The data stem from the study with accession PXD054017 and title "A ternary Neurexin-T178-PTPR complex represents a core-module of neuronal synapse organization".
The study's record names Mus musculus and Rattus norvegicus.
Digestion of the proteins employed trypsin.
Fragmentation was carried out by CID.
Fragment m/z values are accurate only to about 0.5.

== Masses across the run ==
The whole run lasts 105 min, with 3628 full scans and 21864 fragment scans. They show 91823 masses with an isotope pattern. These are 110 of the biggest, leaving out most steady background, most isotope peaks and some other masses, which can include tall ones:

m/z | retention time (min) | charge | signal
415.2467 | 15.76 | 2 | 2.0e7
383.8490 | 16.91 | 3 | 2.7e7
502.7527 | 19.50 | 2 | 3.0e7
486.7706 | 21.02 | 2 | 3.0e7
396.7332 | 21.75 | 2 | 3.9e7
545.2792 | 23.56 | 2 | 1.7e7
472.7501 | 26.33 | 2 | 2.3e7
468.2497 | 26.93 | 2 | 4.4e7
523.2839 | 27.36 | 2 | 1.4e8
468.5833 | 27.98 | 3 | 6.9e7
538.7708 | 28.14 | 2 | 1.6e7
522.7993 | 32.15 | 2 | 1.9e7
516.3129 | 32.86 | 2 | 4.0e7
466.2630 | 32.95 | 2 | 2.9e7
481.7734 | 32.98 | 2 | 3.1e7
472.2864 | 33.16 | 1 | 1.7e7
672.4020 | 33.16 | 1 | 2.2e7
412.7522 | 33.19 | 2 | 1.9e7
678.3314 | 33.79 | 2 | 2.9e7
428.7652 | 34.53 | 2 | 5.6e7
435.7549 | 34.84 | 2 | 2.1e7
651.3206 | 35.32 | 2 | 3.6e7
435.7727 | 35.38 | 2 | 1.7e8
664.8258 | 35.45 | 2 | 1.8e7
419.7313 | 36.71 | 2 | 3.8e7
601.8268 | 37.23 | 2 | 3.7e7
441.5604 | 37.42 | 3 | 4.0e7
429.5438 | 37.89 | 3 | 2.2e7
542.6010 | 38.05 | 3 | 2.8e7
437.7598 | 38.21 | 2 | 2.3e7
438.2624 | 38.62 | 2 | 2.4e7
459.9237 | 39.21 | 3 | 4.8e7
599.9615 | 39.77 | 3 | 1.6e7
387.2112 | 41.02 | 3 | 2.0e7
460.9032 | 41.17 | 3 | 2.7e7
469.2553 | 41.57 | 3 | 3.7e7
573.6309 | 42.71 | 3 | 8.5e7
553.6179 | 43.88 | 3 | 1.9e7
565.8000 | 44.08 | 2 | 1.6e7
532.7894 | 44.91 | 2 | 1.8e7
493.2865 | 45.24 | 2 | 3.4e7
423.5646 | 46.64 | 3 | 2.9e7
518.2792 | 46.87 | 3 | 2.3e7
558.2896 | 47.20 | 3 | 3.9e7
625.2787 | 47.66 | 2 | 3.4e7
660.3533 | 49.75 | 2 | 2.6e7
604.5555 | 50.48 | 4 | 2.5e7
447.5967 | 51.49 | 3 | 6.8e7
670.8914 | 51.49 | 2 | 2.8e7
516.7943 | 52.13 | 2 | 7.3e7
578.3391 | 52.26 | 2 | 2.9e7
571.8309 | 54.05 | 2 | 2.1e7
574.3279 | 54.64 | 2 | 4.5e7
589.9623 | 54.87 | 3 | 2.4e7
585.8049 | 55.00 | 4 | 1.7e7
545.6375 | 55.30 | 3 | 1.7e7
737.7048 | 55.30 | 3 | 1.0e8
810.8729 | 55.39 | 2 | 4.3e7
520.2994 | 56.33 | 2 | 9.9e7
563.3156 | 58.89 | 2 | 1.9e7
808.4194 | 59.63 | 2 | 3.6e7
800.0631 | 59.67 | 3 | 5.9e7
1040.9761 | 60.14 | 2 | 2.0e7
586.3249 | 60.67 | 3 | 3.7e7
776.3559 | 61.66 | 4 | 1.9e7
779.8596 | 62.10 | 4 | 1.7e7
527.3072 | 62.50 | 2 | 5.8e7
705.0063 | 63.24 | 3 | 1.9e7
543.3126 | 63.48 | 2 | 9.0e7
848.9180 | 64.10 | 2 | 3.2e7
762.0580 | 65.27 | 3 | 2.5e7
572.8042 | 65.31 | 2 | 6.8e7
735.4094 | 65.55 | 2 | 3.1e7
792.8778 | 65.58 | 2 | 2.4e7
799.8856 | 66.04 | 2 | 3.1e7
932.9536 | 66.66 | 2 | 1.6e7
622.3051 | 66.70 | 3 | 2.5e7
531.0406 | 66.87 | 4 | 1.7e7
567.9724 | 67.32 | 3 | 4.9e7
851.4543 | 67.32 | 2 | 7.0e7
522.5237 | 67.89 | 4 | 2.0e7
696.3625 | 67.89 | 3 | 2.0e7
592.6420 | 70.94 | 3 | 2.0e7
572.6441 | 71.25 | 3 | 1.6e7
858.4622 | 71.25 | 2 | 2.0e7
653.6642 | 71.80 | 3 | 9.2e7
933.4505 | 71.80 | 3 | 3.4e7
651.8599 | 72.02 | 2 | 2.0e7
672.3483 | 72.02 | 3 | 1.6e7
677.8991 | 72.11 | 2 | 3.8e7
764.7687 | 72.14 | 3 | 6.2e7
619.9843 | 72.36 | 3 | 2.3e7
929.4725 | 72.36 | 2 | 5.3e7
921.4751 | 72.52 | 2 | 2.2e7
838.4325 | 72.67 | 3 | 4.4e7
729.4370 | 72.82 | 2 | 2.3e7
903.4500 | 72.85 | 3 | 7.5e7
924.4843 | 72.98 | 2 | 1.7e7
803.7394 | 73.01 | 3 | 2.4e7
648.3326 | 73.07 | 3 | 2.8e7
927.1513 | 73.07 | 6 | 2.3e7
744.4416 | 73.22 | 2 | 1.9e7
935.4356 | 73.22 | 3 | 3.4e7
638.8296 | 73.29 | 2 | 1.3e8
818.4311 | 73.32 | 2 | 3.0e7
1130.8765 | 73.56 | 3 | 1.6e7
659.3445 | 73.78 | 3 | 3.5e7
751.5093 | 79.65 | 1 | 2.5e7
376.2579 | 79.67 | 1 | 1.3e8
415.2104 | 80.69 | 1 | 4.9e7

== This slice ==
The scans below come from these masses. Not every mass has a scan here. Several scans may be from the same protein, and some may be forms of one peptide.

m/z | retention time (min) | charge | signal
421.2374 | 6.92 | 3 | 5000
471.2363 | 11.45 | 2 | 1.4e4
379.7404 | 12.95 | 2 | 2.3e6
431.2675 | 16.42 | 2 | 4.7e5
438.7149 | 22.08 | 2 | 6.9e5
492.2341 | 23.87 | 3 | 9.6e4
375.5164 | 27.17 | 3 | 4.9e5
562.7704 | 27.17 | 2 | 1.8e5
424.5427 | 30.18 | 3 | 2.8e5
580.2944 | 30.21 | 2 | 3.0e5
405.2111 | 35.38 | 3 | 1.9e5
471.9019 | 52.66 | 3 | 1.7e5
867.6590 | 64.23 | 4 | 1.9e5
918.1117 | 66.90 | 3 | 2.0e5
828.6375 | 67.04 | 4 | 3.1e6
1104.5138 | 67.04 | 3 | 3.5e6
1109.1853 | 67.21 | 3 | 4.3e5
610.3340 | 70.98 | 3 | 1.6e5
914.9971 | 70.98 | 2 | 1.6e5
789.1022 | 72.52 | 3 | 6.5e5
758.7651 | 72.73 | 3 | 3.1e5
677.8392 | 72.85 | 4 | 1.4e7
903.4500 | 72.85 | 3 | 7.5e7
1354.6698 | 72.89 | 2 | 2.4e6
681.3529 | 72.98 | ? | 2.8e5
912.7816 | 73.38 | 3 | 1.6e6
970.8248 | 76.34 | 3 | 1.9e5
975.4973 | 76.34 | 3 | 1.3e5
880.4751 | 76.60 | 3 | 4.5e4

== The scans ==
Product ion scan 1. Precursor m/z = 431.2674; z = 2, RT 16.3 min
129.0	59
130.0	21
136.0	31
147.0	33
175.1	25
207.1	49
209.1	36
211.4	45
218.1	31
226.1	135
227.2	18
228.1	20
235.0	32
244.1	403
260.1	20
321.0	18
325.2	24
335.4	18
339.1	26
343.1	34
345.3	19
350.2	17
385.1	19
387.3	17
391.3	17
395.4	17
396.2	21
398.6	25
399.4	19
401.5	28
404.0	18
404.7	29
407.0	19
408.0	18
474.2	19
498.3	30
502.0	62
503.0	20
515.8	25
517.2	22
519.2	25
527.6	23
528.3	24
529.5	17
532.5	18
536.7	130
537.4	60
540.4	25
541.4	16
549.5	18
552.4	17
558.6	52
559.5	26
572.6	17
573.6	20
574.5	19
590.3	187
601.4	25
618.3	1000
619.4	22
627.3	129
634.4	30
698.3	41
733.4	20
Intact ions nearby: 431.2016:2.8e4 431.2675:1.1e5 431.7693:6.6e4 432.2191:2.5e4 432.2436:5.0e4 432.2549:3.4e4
Best candidate: RAPPPVPK
Conf.: 99%
Protein: Disks large-associated protein 1 (Dlgap1, Q9D415, Mus musculus)
Explained peaks: y1 147.0; y2-H2O 226.1; b2 228.1; y2 244.1; b5 519.2; a6 590.3; b6-NH3 601.4; b6 618.3; b6 M+1 619.4; y6 634.4; b7-NH3 698.3

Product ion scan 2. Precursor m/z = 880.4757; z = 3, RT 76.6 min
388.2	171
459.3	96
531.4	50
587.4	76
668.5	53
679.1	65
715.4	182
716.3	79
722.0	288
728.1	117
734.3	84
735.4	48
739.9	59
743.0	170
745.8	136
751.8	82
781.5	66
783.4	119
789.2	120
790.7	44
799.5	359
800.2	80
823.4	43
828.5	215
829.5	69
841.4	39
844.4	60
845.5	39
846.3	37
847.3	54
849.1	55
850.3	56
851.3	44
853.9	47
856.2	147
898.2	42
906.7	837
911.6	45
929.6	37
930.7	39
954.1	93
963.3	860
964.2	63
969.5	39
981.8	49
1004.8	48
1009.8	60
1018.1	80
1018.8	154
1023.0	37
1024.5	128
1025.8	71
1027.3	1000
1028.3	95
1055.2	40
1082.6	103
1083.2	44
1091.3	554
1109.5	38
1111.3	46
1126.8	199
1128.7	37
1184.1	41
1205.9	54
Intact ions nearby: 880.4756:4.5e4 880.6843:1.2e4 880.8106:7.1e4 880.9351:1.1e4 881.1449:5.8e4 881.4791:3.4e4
Best candidate: (-17.03)-QYLAQQLTLLQDLFSLLHTASPR
Conf.: 99%
Protein: E3 ubiquitin-protein ligase MYCBP2 (Mycbp2, Q7TPH6, Mus musculus)
Explained peaks: b3 388.2; b4 459.3; y5 531.4; b5 587.4; y6 668.5; b6 715.4; b6 M+1 716.3; y19^3 728.1; y13^2 743.0; y20^3 751.8; y7 781.5; y21^3 789.2; y14^2 799.5; b7 828.5; b7 M+1 829.5; y15^2 856.2; y16^2 906.7; b8 929.6; y17-H2O^2 954.1; y17^2 963.3; y18-H2O^2 1018.1; b9-H2O 1024.5; y18^2 1027.3; b18^2 1055.2; y19^2 1091.3; y20^2 1126.8; y10 1128.7

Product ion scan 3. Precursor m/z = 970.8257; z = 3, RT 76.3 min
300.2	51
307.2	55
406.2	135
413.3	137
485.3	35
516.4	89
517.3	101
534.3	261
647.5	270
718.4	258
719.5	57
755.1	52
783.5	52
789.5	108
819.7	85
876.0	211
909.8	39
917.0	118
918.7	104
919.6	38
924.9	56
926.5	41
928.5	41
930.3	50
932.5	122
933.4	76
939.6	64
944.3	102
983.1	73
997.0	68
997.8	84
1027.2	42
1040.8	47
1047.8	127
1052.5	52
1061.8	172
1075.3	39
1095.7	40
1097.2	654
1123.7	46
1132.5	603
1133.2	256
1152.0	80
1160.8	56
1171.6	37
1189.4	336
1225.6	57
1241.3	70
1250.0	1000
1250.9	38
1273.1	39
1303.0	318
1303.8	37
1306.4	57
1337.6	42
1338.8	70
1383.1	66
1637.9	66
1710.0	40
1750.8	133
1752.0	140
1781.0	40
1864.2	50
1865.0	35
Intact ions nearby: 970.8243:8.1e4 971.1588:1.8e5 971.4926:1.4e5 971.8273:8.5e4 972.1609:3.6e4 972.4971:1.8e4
Best candidate: DLALPVGNELEEDLEILEEAALQVC(+57.02)K
Conf.: 99%
Protein: E3 ubiquitin-protein ligase MYCBP2 (Mycbp2, Q7TPH6, Mus musculus)
Explained peaks: b3 300.2; y2 307.2; y3 406.2; b4 413.3; y4-H2O 516.4; y4-NH3 517.3; y4 534.3; y5 647.5; y6 718.4; y6 M+1 719.5; b14^2 755.1; y7 789.5; b15^2 819.7; b16^2 876.0; y8 918.7; y8 M+1 919.6; b17^2 932.5; b18^2 997.0; b19-H2O^2 1052.5; b19^2 1061.8; b20^2 1097.2; b21^2 1132.5; y10 1160.8; b22^2 1189.4; y22^2 1250.0; b24^2 1303.0; y23^2 1306.4; b15 1637.9; b16 1750.8; b16 M+1 1752.0

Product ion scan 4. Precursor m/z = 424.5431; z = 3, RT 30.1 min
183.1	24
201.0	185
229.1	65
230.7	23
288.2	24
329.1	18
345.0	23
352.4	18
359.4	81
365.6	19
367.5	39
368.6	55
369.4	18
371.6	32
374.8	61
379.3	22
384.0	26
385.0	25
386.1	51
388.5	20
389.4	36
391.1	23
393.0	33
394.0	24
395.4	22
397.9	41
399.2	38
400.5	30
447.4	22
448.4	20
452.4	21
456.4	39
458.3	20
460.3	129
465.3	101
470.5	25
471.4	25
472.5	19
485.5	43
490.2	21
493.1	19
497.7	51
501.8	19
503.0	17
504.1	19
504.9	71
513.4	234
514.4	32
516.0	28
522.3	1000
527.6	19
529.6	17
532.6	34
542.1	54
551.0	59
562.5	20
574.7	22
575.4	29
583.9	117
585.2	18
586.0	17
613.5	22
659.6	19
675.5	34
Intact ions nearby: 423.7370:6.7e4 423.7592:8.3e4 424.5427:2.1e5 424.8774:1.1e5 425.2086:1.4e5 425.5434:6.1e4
Best candidate: DLNNHSMTAIR
Conf.: 95%
Protein: E3 ubiquitin-protein ligase MYCBP2 (Mycbp2, Q7TPH6, Mus musculus)
Explained peaks: a2 201.0; b2 229.1; y2 288.2; y3 359.4; y4 460.3; y8^2 465.3; y9-H2O^2 513.4; y9^2 522.3

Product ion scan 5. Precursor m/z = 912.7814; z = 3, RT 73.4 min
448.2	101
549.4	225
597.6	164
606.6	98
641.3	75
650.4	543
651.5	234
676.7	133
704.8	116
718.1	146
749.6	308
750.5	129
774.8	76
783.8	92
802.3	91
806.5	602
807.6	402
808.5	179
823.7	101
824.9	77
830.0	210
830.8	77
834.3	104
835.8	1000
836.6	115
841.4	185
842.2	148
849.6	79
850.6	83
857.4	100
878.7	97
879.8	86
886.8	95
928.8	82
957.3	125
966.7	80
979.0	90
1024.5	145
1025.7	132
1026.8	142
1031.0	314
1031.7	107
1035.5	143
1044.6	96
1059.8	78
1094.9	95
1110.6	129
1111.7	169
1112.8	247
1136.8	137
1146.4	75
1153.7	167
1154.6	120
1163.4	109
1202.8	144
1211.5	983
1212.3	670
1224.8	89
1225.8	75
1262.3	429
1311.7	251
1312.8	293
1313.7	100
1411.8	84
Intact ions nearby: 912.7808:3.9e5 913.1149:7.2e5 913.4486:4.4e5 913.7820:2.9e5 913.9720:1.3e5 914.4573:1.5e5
Best candidate: LTTPTYGDLNHLVSAT(+27.99)MSGVTTC(+57.02)LR
Conf.: 75%
Close rivals: LTTPTYGDLNHLVSATMS(+27.99)GVTTC(+57.02)LR - 10%; LTTPTYGDLNHLVS(+27.99)ATMSGVTTC(+57.02)LR - 5%
The fragments leave the site open.
Protein: Tubulin beta-4B chain (Tubb4b, P68372, Mus musculus) (or a close relative)
Explained peaks for the leading candidate: y3 448.2; y4 549.4; y5 650.4; y5 M+1 651.5; y6 749.6; y6 M+1 750.5; y7 806.5; y7 M+1 807.6; b8 849.6; b18-H2O^2 957.3; y9 1024.5; b21^2 1094.9; y10 1153.7; y10 M+1 1154.6; y22^2 1211.5; y11 1224.8; y11 M+1 1225.8; y12 1311.7

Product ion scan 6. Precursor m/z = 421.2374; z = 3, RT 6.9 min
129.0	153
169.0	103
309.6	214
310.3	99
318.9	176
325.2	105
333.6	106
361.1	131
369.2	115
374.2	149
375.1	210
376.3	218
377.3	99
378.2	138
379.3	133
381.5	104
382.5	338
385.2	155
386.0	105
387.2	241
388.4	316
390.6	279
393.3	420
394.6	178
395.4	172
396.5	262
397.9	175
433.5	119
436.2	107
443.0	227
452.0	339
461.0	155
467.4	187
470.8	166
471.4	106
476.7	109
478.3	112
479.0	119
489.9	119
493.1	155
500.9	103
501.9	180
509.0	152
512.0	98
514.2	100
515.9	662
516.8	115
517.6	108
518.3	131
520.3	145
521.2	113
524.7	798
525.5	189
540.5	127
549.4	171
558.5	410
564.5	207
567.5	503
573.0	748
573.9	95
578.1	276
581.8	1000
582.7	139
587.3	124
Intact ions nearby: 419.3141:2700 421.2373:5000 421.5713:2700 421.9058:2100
Best candidate: VNKEHEHKLK
Conf.: 99%
Protein: E3 ubiquitin-protein ligase TRIM9 (Trim9, Q8C7M3, Mus musculus)
Explained peaks: b6^2 369.2; y3 388.4; y6^2 396.5; y7^2 461.0; b4 471.4; b8^2 501.9; y8^2 524.7; b9^2 558.5; y9^2 581.8

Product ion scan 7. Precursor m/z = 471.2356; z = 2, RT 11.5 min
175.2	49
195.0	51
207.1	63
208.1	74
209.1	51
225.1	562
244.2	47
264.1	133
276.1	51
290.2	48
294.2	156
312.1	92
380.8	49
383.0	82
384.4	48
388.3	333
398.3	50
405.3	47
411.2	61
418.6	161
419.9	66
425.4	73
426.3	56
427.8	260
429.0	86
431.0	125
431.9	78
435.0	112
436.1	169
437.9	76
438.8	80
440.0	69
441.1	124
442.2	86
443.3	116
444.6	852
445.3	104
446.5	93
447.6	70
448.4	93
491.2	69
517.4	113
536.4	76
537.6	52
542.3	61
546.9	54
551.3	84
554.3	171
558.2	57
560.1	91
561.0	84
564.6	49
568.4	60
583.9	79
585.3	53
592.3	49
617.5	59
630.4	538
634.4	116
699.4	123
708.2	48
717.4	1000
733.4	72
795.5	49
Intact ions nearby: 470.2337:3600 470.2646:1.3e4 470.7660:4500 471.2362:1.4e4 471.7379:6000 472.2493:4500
Best candidate: SHSLEGPSK
Conf.: 99%
Protein: Disks large-associated protein 1 (Dlgap1, Q9D415, Mus musculus)
Explained peaks: b2-H2O 207.1; b2 225.1; b3-H2O 294.2; b3 312.1; y4 388.3; y8^2 427.8; y5 517.4; b5 554.3; y6 630.4; y7-H2O 699.4; y7 717.4; b8 795.5

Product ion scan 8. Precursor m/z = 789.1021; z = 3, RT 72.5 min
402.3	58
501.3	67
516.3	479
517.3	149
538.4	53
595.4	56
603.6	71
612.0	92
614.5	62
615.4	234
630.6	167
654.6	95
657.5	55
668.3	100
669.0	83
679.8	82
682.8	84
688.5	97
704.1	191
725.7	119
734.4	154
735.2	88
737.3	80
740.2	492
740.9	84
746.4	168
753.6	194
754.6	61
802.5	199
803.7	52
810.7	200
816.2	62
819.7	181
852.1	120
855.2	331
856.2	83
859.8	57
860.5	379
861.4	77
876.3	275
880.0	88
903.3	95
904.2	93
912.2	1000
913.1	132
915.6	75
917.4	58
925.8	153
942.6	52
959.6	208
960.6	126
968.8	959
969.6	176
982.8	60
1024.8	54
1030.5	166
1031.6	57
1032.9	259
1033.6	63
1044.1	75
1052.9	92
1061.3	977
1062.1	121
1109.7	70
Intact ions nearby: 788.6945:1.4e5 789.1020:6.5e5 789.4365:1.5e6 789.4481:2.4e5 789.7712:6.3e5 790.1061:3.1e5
Best candidate: FPGQLNAD(-18.01)LRKLAVNMVPFPR
Conf.: 85%
Protein: Tubulin beta-4B chain (Tubb4b, P68372, Mus musculus) (or a close relative)
Explained peaks: y4 516.3; y4 M+1 517.3; b11^2 612.0; y5 615.4; b6 657.5; b12^2 668.3; b13^2 704.1; y20^3 740.2; y6 746.4; b14^2 753.6; b15^2 or y14-H2O^2 810.7; y14^2 819.7; y15^2 855.2; y7 860.5; y7 M+1 861.4; b16^2 876.3; y16^2 912.2; b17^2 925.8; y8 959.6; y8 M+1 960.6; y17^2 968.8; y9 1030.5; y9 M+1 1031.6; y18^2 1032.9; y19^2 1061.3; y20^2 1109.7

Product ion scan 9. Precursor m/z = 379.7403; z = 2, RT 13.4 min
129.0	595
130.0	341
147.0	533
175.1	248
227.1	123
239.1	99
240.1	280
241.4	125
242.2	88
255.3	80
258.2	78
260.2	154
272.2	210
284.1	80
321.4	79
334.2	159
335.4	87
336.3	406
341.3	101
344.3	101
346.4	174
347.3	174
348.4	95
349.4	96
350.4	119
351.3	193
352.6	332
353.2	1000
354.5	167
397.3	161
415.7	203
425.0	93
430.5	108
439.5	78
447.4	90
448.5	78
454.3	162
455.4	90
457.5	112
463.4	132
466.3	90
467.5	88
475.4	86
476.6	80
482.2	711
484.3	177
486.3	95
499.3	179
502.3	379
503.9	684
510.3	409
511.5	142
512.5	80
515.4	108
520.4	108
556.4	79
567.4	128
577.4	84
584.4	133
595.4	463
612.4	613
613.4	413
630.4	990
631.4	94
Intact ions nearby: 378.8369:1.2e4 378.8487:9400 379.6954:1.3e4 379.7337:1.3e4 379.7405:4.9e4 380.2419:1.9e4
Best candidate: unknown

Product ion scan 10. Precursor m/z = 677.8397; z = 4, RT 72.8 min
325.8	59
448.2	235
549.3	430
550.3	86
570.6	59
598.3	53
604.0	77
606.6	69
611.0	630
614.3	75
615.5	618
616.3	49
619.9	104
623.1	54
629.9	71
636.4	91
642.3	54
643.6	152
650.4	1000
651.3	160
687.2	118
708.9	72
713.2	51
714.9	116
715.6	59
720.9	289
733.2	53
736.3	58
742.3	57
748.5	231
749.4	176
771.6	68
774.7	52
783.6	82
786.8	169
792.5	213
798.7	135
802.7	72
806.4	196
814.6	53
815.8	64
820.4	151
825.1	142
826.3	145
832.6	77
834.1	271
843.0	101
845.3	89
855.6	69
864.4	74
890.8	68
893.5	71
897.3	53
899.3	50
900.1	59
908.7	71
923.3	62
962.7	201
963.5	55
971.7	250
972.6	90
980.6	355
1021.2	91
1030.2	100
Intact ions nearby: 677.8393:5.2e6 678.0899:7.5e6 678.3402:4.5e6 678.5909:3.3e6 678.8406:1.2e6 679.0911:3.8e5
Best candidate: LTTPTYGDLNHLVSATMSGVTTC(+57.02)LR
Conf.: 99%
Protein: Tubulin beta-4B chain (Tubb4b, P68372, Mus musculus) (or a close relative)
Explained peaks: y5^2 325.8; y3 448.2; y4 549.3; y4 M+1 550.3; y12^2 642.3; y5 650.4; y5 M+1 651.3; y6 749.4; b15-H2O^2 783.6; b15^2 792.5; y22^3 798.7; y7 806.4; b16-H2O^2 834.1; b16^2 843.0; y8 893.5; b19-H2O^2 971.7; b19^2 980.6; b20-H2O^2 1021.2; b20^2 1030.2

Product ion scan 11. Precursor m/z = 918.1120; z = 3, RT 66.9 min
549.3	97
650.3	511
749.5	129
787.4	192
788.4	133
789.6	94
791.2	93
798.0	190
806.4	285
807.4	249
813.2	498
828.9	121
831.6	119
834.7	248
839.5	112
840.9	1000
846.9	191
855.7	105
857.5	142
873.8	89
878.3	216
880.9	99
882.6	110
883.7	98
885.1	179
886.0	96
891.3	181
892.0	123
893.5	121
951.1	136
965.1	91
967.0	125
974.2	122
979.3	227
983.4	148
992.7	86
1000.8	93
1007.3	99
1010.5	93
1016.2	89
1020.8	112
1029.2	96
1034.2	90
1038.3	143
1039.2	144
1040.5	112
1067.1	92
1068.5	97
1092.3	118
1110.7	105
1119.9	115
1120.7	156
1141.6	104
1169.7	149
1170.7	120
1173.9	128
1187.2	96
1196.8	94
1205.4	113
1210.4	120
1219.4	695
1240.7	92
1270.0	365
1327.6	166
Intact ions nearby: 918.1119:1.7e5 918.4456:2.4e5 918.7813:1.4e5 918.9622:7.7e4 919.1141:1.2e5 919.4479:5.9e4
Relative to scan 10, this peptide measures about 43.98 Da heavier. Recurring here: that scan's y4, y5, y6, y7 and y8. Moved by the same mass, divided by the ion's charge: scan 10's y22^3 to 813.2.
Best candidate: LTTPTYGDLNHLVSAT(+27.99)M(+15.99)SGVTTC(+57.02)LR
Conf.: 60%
Close rivals: LTTPTYGDLNHLVS(+27.99)ATM(+15.99)SGVTTC(+57.02)LR - 25%
The fragments leave the site open.
Protein: Tubulin beta-4B chain (Tubb4b, P68372, Mus musculus) (or a close relative)
Explained peaks for the leading candidate: y4 549.3; y5 650.3; y6 749.5; y7 806.4; y22^3 813.2; y8 893.5; b18^2 974.2; y9 1040.5; y22^2 1219.4; y11 1240.7; y23^2 1270.0; y12 1327.6

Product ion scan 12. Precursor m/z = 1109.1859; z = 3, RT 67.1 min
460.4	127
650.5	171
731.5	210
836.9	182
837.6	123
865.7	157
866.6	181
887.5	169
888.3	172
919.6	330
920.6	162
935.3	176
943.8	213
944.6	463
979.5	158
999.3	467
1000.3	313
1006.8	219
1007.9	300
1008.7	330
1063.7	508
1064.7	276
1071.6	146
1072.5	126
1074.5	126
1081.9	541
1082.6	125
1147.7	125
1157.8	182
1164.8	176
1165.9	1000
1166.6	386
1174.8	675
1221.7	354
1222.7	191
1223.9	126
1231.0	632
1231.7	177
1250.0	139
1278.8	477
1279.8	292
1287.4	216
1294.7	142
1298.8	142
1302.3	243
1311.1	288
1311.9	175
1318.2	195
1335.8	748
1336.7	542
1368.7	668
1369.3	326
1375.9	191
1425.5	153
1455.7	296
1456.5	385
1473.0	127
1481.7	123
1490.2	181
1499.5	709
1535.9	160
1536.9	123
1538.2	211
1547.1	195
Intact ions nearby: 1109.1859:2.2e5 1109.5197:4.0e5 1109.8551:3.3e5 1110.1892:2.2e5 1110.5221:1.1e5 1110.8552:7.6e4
Best candidate: E(+14.02)AESC(+57.02)DC(+57.02)LQGFQLTHSLGGGTGSGMGTLLISK
Conf.: 30%
Close rivals: EAE(+14.02)SC(+57.02)DC(+57.02)LQGFQLTHSLGGGTGSGMGTLLISK - 30%; EAESC(+57.02)D(+14.02)C(+57.02)LQGFQLTHSLGGGTGSGMGTLLISK - 25%
The fragments leave the site open.
Protein: Tubulin beta-4B chain (Tubb4b, P68372, Mus musculus) (or a close relative)
Explained peaks for the leading candidate: y4 460.4; y7 731.5; y19^2 887.5; y9 919.6; y9 M+1 920.6; y20-H2O^2 935.3; b8 979.5; y10 1006.8; y11 1063.7; y11 M+1 1064.7; y22^2 or b20^2 1081.9; y12-NH3 1147.7; y12 1164.8; y13 1221.7; y13 M+1 1222.7; y25^2 1231.0; y14 1278.8; y14 M+1 1279.8; y26^2 1311.1; y15 1335.8; y15 M+1 1336.7; b29^2 1490.2; y17 1535.9; y17 M+1 1536.9

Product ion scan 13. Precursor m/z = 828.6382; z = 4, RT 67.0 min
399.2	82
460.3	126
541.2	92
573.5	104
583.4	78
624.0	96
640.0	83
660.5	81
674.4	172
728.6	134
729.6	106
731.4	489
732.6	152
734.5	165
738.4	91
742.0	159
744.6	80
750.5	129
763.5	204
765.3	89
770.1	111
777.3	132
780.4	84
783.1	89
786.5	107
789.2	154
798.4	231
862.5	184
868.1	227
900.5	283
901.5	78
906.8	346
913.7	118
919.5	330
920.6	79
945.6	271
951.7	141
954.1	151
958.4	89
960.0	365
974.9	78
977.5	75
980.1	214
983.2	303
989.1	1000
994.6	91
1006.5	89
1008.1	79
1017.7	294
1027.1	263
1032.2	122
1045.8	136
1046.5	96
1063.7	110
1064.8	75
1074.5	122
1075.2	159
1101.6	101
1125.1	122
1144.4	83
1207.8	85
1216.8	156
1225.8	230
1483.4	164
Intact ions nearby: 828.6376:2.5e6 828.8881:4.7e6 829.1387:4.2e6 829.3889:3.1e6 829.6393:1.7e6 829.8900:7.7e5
Best candidate: EAESC(+57.02)DC(+57.02)LQGFQLTHSLGGGTGSGMGTLLISK
Conf.: 99%
Protein: Tubulin beta-4B chain (Tubb4b, P68372, Mus musculus) (or a close relative)
Explained peaks: b4-H2O 399.2; y4 460.3; y5 573.5; y14^2 640.0; y6 674.4; y7 731.4; y7 M+1 732.6; y8 862.5; y9 919.5; y9 M+1 920.6; y28-H2O^3 960.0; b17-H2O^2 980.1; b17^2 989.1; y10 1006.5; y21^2 1008.1; b18^2 1017.7; b19^2 1045.8; y11 1063.7; y11 M+1 1064.8; b20^2 1074.5; b21^2 1125.1; b22-H2O^2 1144.4; b24^2 1225.8; b29^2 1483.4

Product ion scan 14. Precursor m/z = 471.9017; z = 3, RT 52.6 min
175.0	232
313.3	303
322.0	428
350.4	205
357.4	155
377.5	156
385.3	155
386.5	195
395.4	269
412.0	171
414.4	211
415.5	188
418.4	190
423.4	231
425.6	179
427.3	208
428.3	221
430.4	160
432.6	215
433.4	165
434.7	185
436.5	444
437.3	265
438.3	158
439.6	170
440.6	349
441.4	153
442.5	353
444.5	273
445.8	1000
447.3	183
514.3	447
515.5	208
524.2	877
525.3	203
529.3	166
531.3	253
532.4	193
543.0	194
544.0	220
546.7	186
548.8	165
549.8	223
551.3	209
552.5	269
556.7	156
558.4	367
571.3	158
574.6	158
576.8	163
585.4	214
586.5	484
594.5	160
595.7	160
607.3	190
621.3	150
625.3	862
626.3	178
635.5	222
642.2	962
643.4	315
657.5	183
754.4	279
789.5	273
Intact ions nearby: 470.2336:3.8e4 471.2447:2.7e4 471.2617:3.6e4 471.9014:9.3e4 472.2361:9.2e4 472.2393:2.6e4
Best candidate: (+27.99)-RISEQFTAMFR
Conf.: 75%
Close rivals: RIS(+27.99)EQFTAMFR - 10%
The fragments leave the site open.
Protein: Tubulin beta-4B chain (Tubb4b, P68372, Mus musculus) (or a close relative)
Explained peaks for the leading candidate: y1 175.0; y5^2 313.3; b5^2 or y2 322.0; b3 385.3; b6^2 395.4; b7^2 445.8; b4 514.3; y4 524.2; y4 M+1 525.3; b9^2 546.7; y5 625.3; y5 M+1 626.3; b5 642.2; b5 M+1 643.4

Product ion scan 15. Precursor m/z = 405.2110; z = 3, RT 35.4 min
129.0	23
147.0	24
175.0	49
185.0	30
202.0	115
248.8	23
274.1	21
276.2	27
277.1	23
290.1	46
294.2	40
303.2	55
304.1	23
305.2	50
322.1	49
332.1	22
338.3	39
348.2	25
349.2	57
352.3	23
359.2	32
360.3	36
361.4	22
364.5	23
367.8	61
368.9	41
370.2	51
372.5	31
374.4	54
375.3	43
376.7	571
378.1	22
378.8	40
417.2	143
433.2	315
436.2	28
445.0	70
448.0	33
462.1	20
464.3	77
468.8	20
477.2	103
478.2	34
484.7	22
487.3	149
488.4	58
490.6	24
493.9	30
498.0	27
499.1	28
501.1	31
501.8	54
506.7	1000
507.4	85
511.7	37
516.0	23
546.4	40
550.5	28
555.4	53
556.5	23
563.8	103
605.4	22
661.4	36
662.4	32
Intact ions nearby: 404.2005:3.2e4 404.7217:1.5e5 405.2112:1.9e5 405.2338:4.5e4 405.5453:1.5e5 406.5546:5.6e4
Best candidate: SNFLFKGDGTK
Conf.: 99%
Protein: E3 ubiquitin-protein ligase MYCBP2 (Mycbp2, Q7TPH6, Mus musculus)
Explained peaks: b2 202.0; b3 349.2; y7^2 376.7; y8^2 433.2; y5 477.2; y5 M+1 478.2; y9^2 506.7; y10^2 563.8; y6 605.4

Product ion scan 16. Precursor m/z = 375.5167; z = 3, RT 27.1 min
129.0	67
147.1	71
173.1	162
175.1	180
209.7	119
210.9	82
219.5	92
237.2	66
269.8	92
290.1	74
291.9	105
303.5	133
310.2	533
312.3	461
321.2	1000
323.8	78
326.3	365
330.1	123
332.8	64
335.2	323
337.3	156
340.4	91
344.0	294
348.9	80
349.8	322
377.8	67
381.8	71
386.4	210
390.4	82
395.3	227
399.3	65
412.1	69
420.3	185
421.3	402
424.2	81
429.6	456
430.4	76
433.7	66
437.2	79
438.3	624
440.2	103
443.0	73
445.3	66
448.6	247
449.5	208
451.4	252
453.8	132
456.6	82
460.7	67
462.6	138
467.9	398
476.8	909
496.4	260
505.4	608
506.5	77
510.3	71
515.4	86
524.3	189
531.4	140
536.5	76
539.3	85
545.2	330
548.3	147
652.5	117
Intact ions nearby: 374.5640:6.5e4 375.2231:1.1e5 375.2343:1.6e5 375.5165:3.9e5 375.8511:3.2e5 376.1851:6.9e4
Best candidate: DGYHTLQYK
Conf.: 99%
Protein: Disks large-associated protein 1 (Dlgap1, Q9D415, Mus musculus)
Explained peaks: y1-H2O 129.0; y1 147.1; b2 173.1; b4^2 237.2; y2 310.2; y6^2 395.3; y3-H2O 420.3; y3 438.3; y7^2 476.8; y8^2 505.4; y5 652.5

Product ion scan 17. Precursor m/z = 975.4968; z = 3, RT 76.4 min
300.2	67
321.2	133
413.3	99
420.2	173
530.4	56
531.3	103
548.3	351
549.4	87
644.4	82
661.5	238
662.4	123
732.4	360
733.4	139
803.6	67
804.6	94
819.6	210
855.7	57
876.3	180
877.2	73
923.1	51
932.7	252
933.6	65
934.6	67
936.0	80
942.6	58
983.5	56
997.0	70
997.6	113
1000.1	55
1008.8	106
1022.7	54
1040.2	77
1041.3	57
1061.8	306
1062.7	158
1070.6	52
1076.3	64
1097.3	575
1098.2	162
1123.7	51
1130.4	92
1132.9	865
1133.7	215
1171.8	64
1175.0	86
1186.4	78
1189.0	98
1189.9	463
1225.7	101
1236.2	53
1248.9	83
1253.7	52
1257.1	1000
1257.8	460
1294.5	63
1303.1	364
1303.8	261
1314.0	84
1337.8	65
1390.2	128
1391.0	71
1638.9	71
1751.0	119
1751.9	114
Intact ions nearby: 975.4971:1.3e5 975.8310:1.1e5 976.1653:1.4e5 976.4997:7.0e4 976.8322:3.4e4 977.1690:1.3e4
Relative to scan 3, the neutral mass is about 14.01 Da heavier. Shared peaks include that scan's b15^2, b16, b16^2, b18^2, b20^2, b21^2, b22^2 and b24^2. Shifted by that mass: that scan's y2 to 321.2, y3 to 420.2, y4 to 548.3, y5 to 661.5, y6 to 732.4.
Best candidate: DLALPVGNELEEDLEILEEAALQVC(+71.04)K
Conf.: 75%
Protein: E3 ubiquitin-protein ligase MYCBP2 (Mycbp2, Q7TPH6, Mus musculus), if the peptide is right
Explained peaks: b3 300.2; y2 321.2; b4 413.3; y3 420.2; y4-H2O 530.4; y4-NH3 or y9^2 531.3; y4 548.3; y4 M+1 549.4; y5-NH3 or y11^2 644.4; y5 661.5; y5 M+1 662.4; y6 732.4; y6 M+1 733.4; y7 803.6; b15^2 819.6; b16^2 876.3; b17^2 or y8 932.7; b18^2 997.0; y17^2 1008.8; b10 1022.7; b19^2 or y9 1061.8; b20^2 1097.3; y19^2 1130.4; b21^2 1132.9; b22^2 1189.0; y22^2 1257.1; b24^2 1303.1; b16 1751.0; b16 M+1 1751.9

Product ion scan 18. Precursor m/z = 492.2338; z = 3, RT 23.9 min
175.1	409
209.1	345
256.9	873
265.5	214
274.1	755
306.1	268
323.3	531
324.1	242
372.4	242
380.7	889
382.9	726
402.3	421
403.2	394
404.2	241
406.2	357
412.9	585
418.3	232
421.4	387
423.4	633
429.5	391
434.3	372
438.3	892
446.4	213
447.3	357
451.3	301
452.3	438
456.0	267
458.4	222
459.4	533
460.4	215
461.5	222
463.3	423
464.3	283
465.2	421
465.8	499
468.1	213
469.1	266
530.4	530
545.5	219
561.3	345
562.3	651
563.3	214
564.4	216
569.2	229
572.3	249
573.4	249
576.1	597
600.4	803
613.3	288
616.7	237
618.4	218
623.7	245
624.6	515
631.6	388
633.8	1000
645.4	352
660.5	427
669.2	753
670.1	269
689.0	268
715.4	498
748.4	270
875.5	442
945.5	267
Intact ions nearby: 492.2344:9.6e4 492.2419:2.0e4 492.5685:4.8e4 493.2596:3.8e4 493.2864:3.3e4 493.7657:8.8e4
Best candidate: HADYLDDDQKVR
Conf.: 99%
Protein: Unconventional myosin-Va (Myo5a, Q9QYF3, Rattus norvegicus)
Explained peaks: y1 175.1; b2 209.1; y2 274.1; b3-H2O 306.1; y6^2 380.7; y3 402.3; y7^2 438.3; y4 530.4; b5 600.4; y10^2 633.8; y5 645.4; b6 715.4; y7 875.5; b8 945.5

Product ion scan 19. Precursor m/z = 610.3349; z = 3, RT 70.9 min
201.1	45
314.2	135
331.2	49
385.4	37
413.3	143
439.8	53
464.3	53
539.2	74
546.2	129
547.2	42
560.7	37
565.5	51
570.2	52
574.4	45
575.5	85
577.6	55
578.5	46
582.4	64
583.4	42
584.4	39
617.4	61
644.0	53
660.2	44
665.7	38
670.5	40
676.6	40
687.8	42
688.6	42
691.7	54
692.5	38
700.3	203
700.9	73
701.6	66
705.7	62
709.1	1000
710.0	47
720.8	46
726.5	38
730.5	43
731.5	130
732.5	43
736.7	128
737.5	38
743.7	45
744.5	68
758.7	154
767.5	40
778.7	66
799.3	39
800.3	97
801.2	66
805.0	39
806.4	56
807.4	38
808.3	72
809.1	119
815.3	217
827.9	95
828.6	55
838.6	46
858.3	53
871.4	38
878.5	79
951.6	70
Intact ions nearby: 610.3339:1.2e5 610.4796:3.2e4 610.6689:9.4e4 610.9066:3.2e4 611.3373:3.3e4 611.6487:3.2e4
Best candidate: SLLVPVDNIFNASQGVR
Conf.: 99%
Protein: E3 ubiquitin-protein ligase MYCBP2 (Mycbp2, Q7TPH6, Mus musculus)
Explained peaks: b3 or y3-NH3 314.2; y3 331.2; b4 413.3; y8^2 439.8; y5 546.2; y5 M+1 547.2; y6 617.4; y13^2 709.1; y7 731.5; y7 M+1 732.5; y14^2 758.7; y15^2 815.3; b16^2 827.9; b8 838.6; y8 878.5; b9 951.6

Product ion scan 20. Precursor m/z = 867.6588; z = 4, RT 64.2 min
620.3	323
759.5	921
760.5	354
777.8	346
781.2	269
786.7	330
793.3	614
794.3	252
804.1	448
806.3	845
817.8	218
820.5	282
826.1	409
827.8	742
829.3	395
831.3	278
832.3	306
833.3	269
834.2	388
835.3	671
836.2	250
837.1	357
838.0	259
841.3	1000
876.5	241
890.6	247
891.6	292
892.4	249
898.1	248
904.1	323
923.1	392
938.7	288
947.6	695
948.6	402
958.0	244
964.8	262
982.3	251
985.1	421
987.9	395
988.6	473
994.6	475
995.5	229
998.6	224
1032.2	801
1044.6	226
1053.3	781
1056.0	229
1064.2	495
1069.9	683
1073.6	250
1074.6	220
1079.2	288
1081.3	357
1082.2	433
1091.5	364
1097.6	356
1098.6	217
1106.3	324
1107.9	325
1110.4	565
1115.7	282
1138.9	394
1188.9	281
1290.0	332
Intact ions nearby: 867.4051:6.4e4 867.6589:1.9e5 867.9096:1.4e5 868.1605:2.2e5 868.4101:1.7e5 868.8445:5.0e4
Best candidate: KEAESC(+57.02)DC(+57.02)LQGFQLTHSLGGGTGSGMGTLLIS(+27.99)K
Conf.: 50%
Close rivals: KEAESC(+57.02)DC(+57.02)LQGFQLTHSLGGGTGSGMGT(+27.99)LLISK - 30%
The fragments leave the site open.
Protein: Tubulin beta-4B chain (Tubb4b, P68372, Mus musculus) (or a close relative)
Explained peaks for the leading candidate: y7 759.5; y7 M+1 760.5; b7 820.5; y8 890.6; y9 947.6; y9 M+1 948.6; y20^2 958.0; b18^2 1053.3; y11-H2O 1073.6; y11 1091.5; b20^2 1110.4; b21^2 1138.9; b22^2 1188.9; b25^2 1290.0

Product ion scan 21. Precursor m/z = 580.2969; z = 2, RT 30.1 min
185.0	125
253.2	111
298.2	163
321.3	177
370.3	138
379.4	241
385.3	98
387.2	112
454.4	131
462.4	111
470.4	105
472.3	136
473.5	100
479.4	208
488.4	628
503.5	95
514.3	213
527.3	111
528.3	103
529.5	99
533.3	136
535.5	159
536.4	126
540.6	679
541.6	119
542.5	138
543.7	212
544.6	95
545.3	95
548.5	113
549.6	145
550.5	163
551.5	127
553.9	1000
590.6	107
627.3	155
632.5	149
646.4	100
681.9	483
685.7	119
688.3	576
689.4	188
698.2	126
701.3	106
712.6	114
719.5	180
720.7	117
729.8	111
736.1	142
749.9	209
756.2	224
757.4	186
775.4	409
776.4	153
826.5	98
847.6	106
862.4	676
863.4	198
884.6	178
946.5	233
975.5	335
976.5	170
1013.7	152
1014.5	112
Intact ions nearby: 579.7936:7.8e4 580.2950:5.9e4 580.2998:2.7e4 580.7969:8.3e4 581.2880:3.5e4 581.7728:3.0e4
Best candidate: ALLSSPEGEEK
Conf.: 95%
Protein: E3 ubiquitin-protein ligase MYCBP2 (Mycbp2, Q7TPH6, Mus musculus)
Explained peaks: b3 298.2; b4 385.3; y3-H2O 387.2; b5-H2O 454.4; y4 462.4; b5 472.3; y9^2 488.4; y6 688.3; y6 M+1 689.4; y7 775.4; y7 M+1 776.4; y8 862.4; y8 M+1 863.4; b9 884.6; y9 975.5; y9 M+1 976.5

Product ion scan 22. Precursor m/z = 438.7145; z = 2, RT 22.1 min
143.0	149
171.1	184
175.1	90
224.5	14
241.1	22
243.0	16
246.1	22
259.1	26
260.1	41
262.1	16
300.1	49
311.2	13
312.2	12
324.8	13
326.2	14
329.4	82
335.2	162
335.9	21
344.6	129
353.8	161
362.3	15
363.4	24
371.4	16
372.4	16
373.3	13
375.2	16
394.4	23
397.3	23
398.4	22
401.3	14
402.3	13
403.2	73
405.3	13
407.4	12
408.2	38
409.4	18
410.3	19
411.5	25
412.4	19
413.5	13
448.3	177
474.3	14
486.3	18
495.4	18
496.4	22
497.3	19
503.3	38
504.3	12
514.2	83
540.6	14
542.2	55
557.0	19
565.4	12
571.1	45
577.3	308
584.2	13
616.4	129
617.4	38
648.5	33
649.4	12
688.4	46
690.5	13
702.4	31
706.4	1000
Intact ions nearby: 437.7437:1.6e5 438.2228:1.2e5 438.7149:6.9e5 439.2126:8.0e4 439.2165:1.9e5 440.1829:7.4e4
Best candidate: AVEELC(+57.02)R
Conf.: 99%
Protein: E3 ubiquitin-protein ligase MYCBP2 (Mycbp2, Q7TPH6, Mus musculus)
Explained peaks: a2 143.0; b2 171.1; y1 175.1; b3 300.1; y2 335.2; y5-H2O^2 344.6; y5^2 353.8; y6^2 403.2; y3 448.3; b5 542.2; y4 577.3; y5-H2O 688.4; b6 702.4; y5 706.4

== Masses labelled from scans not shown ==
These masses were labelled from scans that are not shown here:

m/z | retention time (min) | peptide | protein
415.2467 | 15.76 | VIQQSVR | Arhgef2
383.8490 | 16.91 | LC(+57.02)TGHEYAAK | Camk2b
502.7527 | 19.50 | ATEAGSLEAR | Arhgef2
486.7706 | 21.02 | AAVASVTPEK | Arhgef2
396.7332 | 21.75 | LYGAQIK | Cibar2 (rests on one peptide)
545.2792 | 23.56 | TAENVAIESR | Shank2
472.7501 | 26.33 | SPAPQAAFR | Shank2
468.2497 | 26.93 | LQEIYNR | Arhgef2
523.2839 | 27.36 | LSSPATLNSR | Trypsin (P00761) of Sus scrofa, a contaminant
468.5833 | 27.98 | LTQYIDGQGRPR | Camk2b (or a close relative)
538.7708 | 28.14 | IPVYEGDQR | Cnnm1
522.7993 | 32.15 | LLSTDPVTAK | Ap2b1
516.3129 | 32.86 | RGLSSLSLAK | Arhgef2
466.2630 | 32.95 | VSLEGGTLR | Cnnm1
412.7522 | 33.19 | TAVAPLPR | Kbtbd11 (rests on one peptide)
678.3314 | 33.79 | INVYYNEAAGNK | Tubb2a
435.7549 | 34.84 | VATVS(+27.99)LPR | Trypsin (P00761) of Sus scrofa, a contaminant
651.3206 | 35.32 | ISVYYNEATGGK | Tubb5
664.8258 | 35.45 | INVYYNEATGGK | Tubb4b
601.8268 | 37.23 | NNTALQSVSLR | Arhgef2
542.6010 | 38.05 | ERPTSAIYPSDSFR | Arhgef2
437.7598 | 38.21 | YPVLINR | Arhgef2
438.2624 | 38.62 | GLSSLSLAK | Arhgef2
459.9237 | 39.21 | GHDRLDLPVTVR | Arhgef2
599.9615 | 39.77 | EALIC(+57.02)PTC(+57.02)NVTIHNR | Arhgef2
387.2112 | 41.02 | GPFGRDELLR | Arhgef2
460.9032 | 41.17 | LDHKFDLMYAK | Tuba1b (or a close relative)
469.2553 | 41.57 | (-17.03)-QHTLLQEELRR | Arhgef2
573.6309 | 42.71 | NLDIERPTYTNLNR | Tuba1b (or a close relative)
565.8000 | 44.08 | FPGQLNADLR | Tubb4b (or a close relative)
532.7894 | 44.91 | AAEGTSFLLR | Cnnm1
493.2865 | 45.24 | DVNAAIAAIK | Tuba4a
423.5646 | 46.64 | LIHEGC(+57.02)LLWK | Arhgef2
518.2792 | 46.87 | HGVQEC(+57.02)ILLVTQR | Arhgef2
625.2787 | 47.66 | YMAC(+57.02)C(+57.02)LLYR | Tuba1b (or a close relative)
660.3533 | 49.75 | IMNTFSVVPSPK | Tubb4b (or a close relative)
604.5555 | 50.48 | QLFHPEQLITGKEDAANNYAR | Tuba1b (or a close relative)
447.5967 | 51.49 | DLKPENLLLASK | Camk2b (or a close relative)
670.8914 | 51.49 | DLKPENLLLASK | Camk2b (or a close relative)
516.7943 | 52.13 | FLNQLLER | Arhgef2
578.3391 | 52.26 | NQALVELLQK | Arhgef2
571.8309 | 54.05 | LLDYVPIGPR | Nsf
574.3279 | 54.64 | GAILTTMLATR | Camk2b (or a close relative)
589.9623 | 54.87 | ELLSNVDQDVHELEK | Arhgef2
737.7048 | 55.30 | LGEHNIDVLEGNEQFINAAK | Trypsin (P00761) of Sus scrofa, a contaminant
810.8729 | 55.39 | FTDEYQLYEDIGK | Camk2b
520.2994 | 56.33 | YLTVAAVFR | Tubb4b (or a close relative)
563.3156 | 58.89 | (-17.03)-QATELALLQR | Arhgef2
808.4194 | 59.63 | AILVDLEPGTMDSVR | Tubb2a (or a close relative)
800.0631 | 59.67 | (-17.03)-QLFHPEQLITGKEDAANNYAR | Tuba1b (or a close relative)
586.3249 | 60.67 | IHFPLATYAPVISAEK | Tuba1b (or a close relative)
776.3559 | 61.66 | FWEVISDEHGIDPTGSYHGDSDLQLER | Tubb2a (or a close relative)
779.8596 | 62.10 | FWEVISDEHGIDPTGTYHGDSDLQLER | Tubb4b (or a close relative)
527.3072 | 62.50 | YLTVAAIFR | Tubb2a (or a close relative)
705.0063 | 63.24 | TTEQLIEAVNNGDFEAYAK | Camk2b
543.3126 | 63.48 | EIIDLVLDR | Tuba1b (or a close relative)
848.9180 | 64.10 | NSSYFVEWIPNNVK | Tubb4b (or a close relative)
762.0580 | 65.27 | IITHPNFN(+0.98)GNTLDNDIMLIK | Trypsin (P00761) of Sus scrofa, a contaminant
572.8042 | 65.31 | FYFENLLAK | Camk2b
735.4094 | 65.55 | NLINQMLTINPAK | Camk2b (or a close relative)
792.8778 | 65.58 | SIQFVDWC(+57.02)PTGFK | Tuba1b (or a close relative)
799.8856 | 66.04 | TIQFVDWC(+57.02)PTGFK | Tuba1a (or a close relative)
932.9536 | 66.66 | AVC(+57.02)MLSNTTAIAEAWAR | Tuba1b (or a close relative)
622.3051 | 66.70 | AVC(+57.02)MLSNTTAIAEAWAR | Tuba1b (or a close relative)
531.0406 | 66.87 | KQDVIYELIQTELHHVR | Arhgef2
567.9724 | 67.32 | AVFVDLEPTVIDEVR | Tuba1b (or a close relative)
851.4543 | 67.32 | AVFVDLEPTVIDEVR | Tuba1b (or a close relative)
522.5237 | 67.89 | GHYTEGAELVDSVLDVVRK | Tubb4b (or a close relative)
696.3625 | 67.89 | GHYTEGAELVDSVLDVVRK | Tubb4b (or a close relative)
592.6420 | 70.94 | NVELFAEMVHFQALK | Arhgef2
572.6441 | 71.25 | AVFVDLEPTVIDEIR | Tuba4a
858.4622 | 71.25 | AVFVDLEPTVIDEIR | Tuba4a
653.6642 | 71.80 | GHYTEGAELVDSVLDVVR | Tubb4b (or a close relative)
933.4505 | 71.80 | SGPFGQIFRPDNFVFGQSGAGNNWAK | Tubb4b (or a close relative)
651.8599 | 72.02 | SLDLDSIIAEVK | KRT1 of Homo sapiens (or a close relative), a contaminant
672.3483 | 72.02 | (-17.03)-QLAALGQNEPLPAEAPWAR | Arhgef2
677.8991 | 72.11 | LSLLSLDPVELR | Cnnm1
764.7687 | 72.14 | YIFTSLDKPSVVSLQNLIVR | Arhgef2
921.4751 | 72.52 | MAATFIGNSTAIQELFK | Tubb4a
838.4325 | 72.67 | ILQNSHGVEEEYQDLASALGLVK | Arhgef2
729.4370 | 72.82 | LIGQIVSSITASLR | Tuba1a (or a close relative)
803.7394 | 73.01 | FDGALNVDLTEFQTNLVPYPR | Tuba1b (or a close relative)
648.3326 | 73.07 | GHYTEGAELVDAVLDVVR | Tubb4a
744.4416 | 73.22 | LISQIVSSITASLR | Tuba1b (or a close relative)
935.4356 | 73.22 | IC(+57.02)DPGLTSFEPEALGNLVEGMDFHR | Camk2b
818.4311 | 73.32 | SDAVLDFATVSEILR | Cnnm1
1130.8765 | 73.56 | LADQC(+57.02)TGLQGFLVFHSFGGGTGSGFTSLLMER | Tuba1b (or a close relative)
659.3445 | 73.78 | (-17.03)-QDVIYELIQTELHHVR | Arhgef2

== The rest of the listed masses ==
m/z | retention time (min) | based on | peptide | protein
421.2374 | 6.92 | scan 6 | VNKEHEHKLK | Trim9
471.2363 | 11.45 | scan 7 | SHSLEGPSK | Dlgap1
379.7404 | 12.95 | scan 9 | unlabelled | -
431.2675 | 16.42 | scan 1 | RAPPPVPK | Dlgap1
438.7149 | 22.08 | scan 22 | AVEELC(+57.02)R | Mycbp2
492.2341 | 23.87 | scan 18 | HADYLDDDQKVR | Myo5a
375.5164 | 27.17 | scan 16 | DGYHTLQYK | Dlgap1
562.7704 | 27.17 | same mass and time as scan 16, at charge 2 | DGYHTLQYK | Dlgap1
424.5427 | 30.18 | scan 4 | DLNNHSMTAIR | Mycbp2
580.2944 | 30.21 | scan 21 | ALLSSPEGEEK | Mycbp2
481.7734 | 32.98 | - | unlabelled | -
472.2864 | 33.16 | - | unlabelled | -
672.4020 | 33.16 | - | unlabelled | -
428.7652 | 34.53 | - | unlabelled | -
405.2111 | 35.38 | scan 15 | SNFLFKGDGTK | Mycbp2
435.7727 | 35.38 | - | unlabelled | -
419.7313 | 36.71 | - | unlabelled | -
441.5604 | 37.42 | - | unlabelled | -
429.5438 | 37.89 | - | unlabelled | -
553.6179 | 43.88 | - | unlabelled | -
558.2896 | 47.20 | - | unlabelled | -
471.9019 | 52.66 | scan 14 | (+27.99)-RISEQFTAMFR (site uncertain) | Tubb4b (or a close relative)
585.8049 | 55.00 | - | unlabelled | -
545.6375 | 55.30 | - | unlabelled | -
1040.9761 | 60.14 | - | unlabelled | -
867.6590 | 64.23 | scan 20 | KEAESC(+57.02)DC(+57.02)LQGFQLTHSLGGGTGSGMGTLLIS(+27.99)K (site uncertain) | Tubb4b (or a close relative)
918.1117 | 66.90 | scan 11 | LTTPTYGDLNHLVSAT(+27.99)M(+15.99)SGVTTC(+57.02)LR (site uncertain) | Tubb4b (or a close relative)
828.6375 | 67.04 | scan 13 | EAESC(+57.02)DC(+57.02)LQGFQLTHSLGGGTGSGMGTLLISK | Tubb4b (or a close relative)
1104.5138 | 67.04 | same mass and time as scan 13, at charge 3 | EAESC(+57.02)DC(+57.02)LQGFQLTHSLGGGTGSGMGTLLISK | Tubb4b (or a close relative)
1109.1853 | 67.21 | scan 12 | E(+14.02)AESC(+57.02)DC(+57.02)LQGFQLTHSLGGGTGSGMGTLLISK (site uncertain) | Tubb4b (or a close relative)
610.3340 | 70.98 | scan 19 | SLLVPVDNIFNASQGVR | Mycbp2
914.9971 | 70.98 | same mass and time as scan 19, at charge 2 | SLLVPVDNIFNASQGVR | Mycbp2
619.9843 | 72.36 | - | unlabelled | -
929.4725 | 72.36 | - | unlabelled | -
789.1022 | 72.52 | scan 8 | FPGQLNAD(-18.01)LRKLAVNMVPFPR | Tubb4b (or a close relative)
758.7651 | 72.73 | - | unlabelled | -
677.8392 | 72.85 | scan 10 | LTTPTYGDLNHLVSATMSGVTTC(+57.02)LR | Tubb4b (or a close relative)
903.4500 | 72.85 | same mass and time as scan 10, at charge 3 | LTTPTYGDLNHLVSATMSGVTTC(+57.02)LR | Tubb4b (or a close relative)
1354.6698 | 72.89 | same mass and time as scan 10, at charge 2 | LTTPTYGDLNHLVSATMSGVTTC(+57.02)LR | Tubb4b (or a close relative)
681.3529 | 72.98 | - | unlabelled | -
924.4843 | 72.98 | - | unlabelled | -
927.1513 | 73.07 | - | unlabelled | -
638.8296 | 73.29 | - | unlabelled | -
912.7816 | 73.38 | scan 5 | LTTPTYGDLNHLVSAT(+27.99)MSGVTTC(+57.02)LR (site uncertain) | Tubb4b (or a close relative)
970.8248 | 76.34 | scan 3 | DLALPVGNELEEDLEILEEAALQVC(+57.02)K | Mycbp2
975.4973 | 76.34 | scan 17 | DLALPVGNELEEDLEILEEAALQVC(+71.04)K (uncertain) | Mycbp2, if the peptide is right
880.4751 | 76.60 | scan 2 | (-17.03)-QYLAQQLTLLQDLFSLLHTASPR | Mycbp2
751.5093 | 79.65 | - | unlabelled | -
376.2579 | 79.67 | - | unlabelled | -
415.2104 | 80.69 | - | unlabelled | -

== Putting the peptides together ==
- Scans 1, 7 and 16: 3 peptides of Disks large-associated protein 1 (Dlgap1, Q9D415, Mus musculus). These scans cover residues 116-124, 152-160 and 926-933 of its 992 residues.
- Scans 2, 3, 4, 15, 19, 21 and 22: 7 peptides of E3 ubiquitin-protein ligase MYCBP2 (Mycbp2, Q7TPH6, Mus musculus). These scans cover residues 427-437, 2174-2199, 2542-2558, 3076-3086, 3890-3896, 3999-4009 and 4102-4124 of its 4749 residues. Scan 17 may belong here too.
- Scans 5, 8, 10, 11, 12, 13, 14 and 20: 5 peptides of Tubulin beta-4B chain (Tubb4b, P68372, Mus musculus). These scans cover residues 122-154, 217-262 and 380-390 of its 445 residues. Each could also come from a close relative.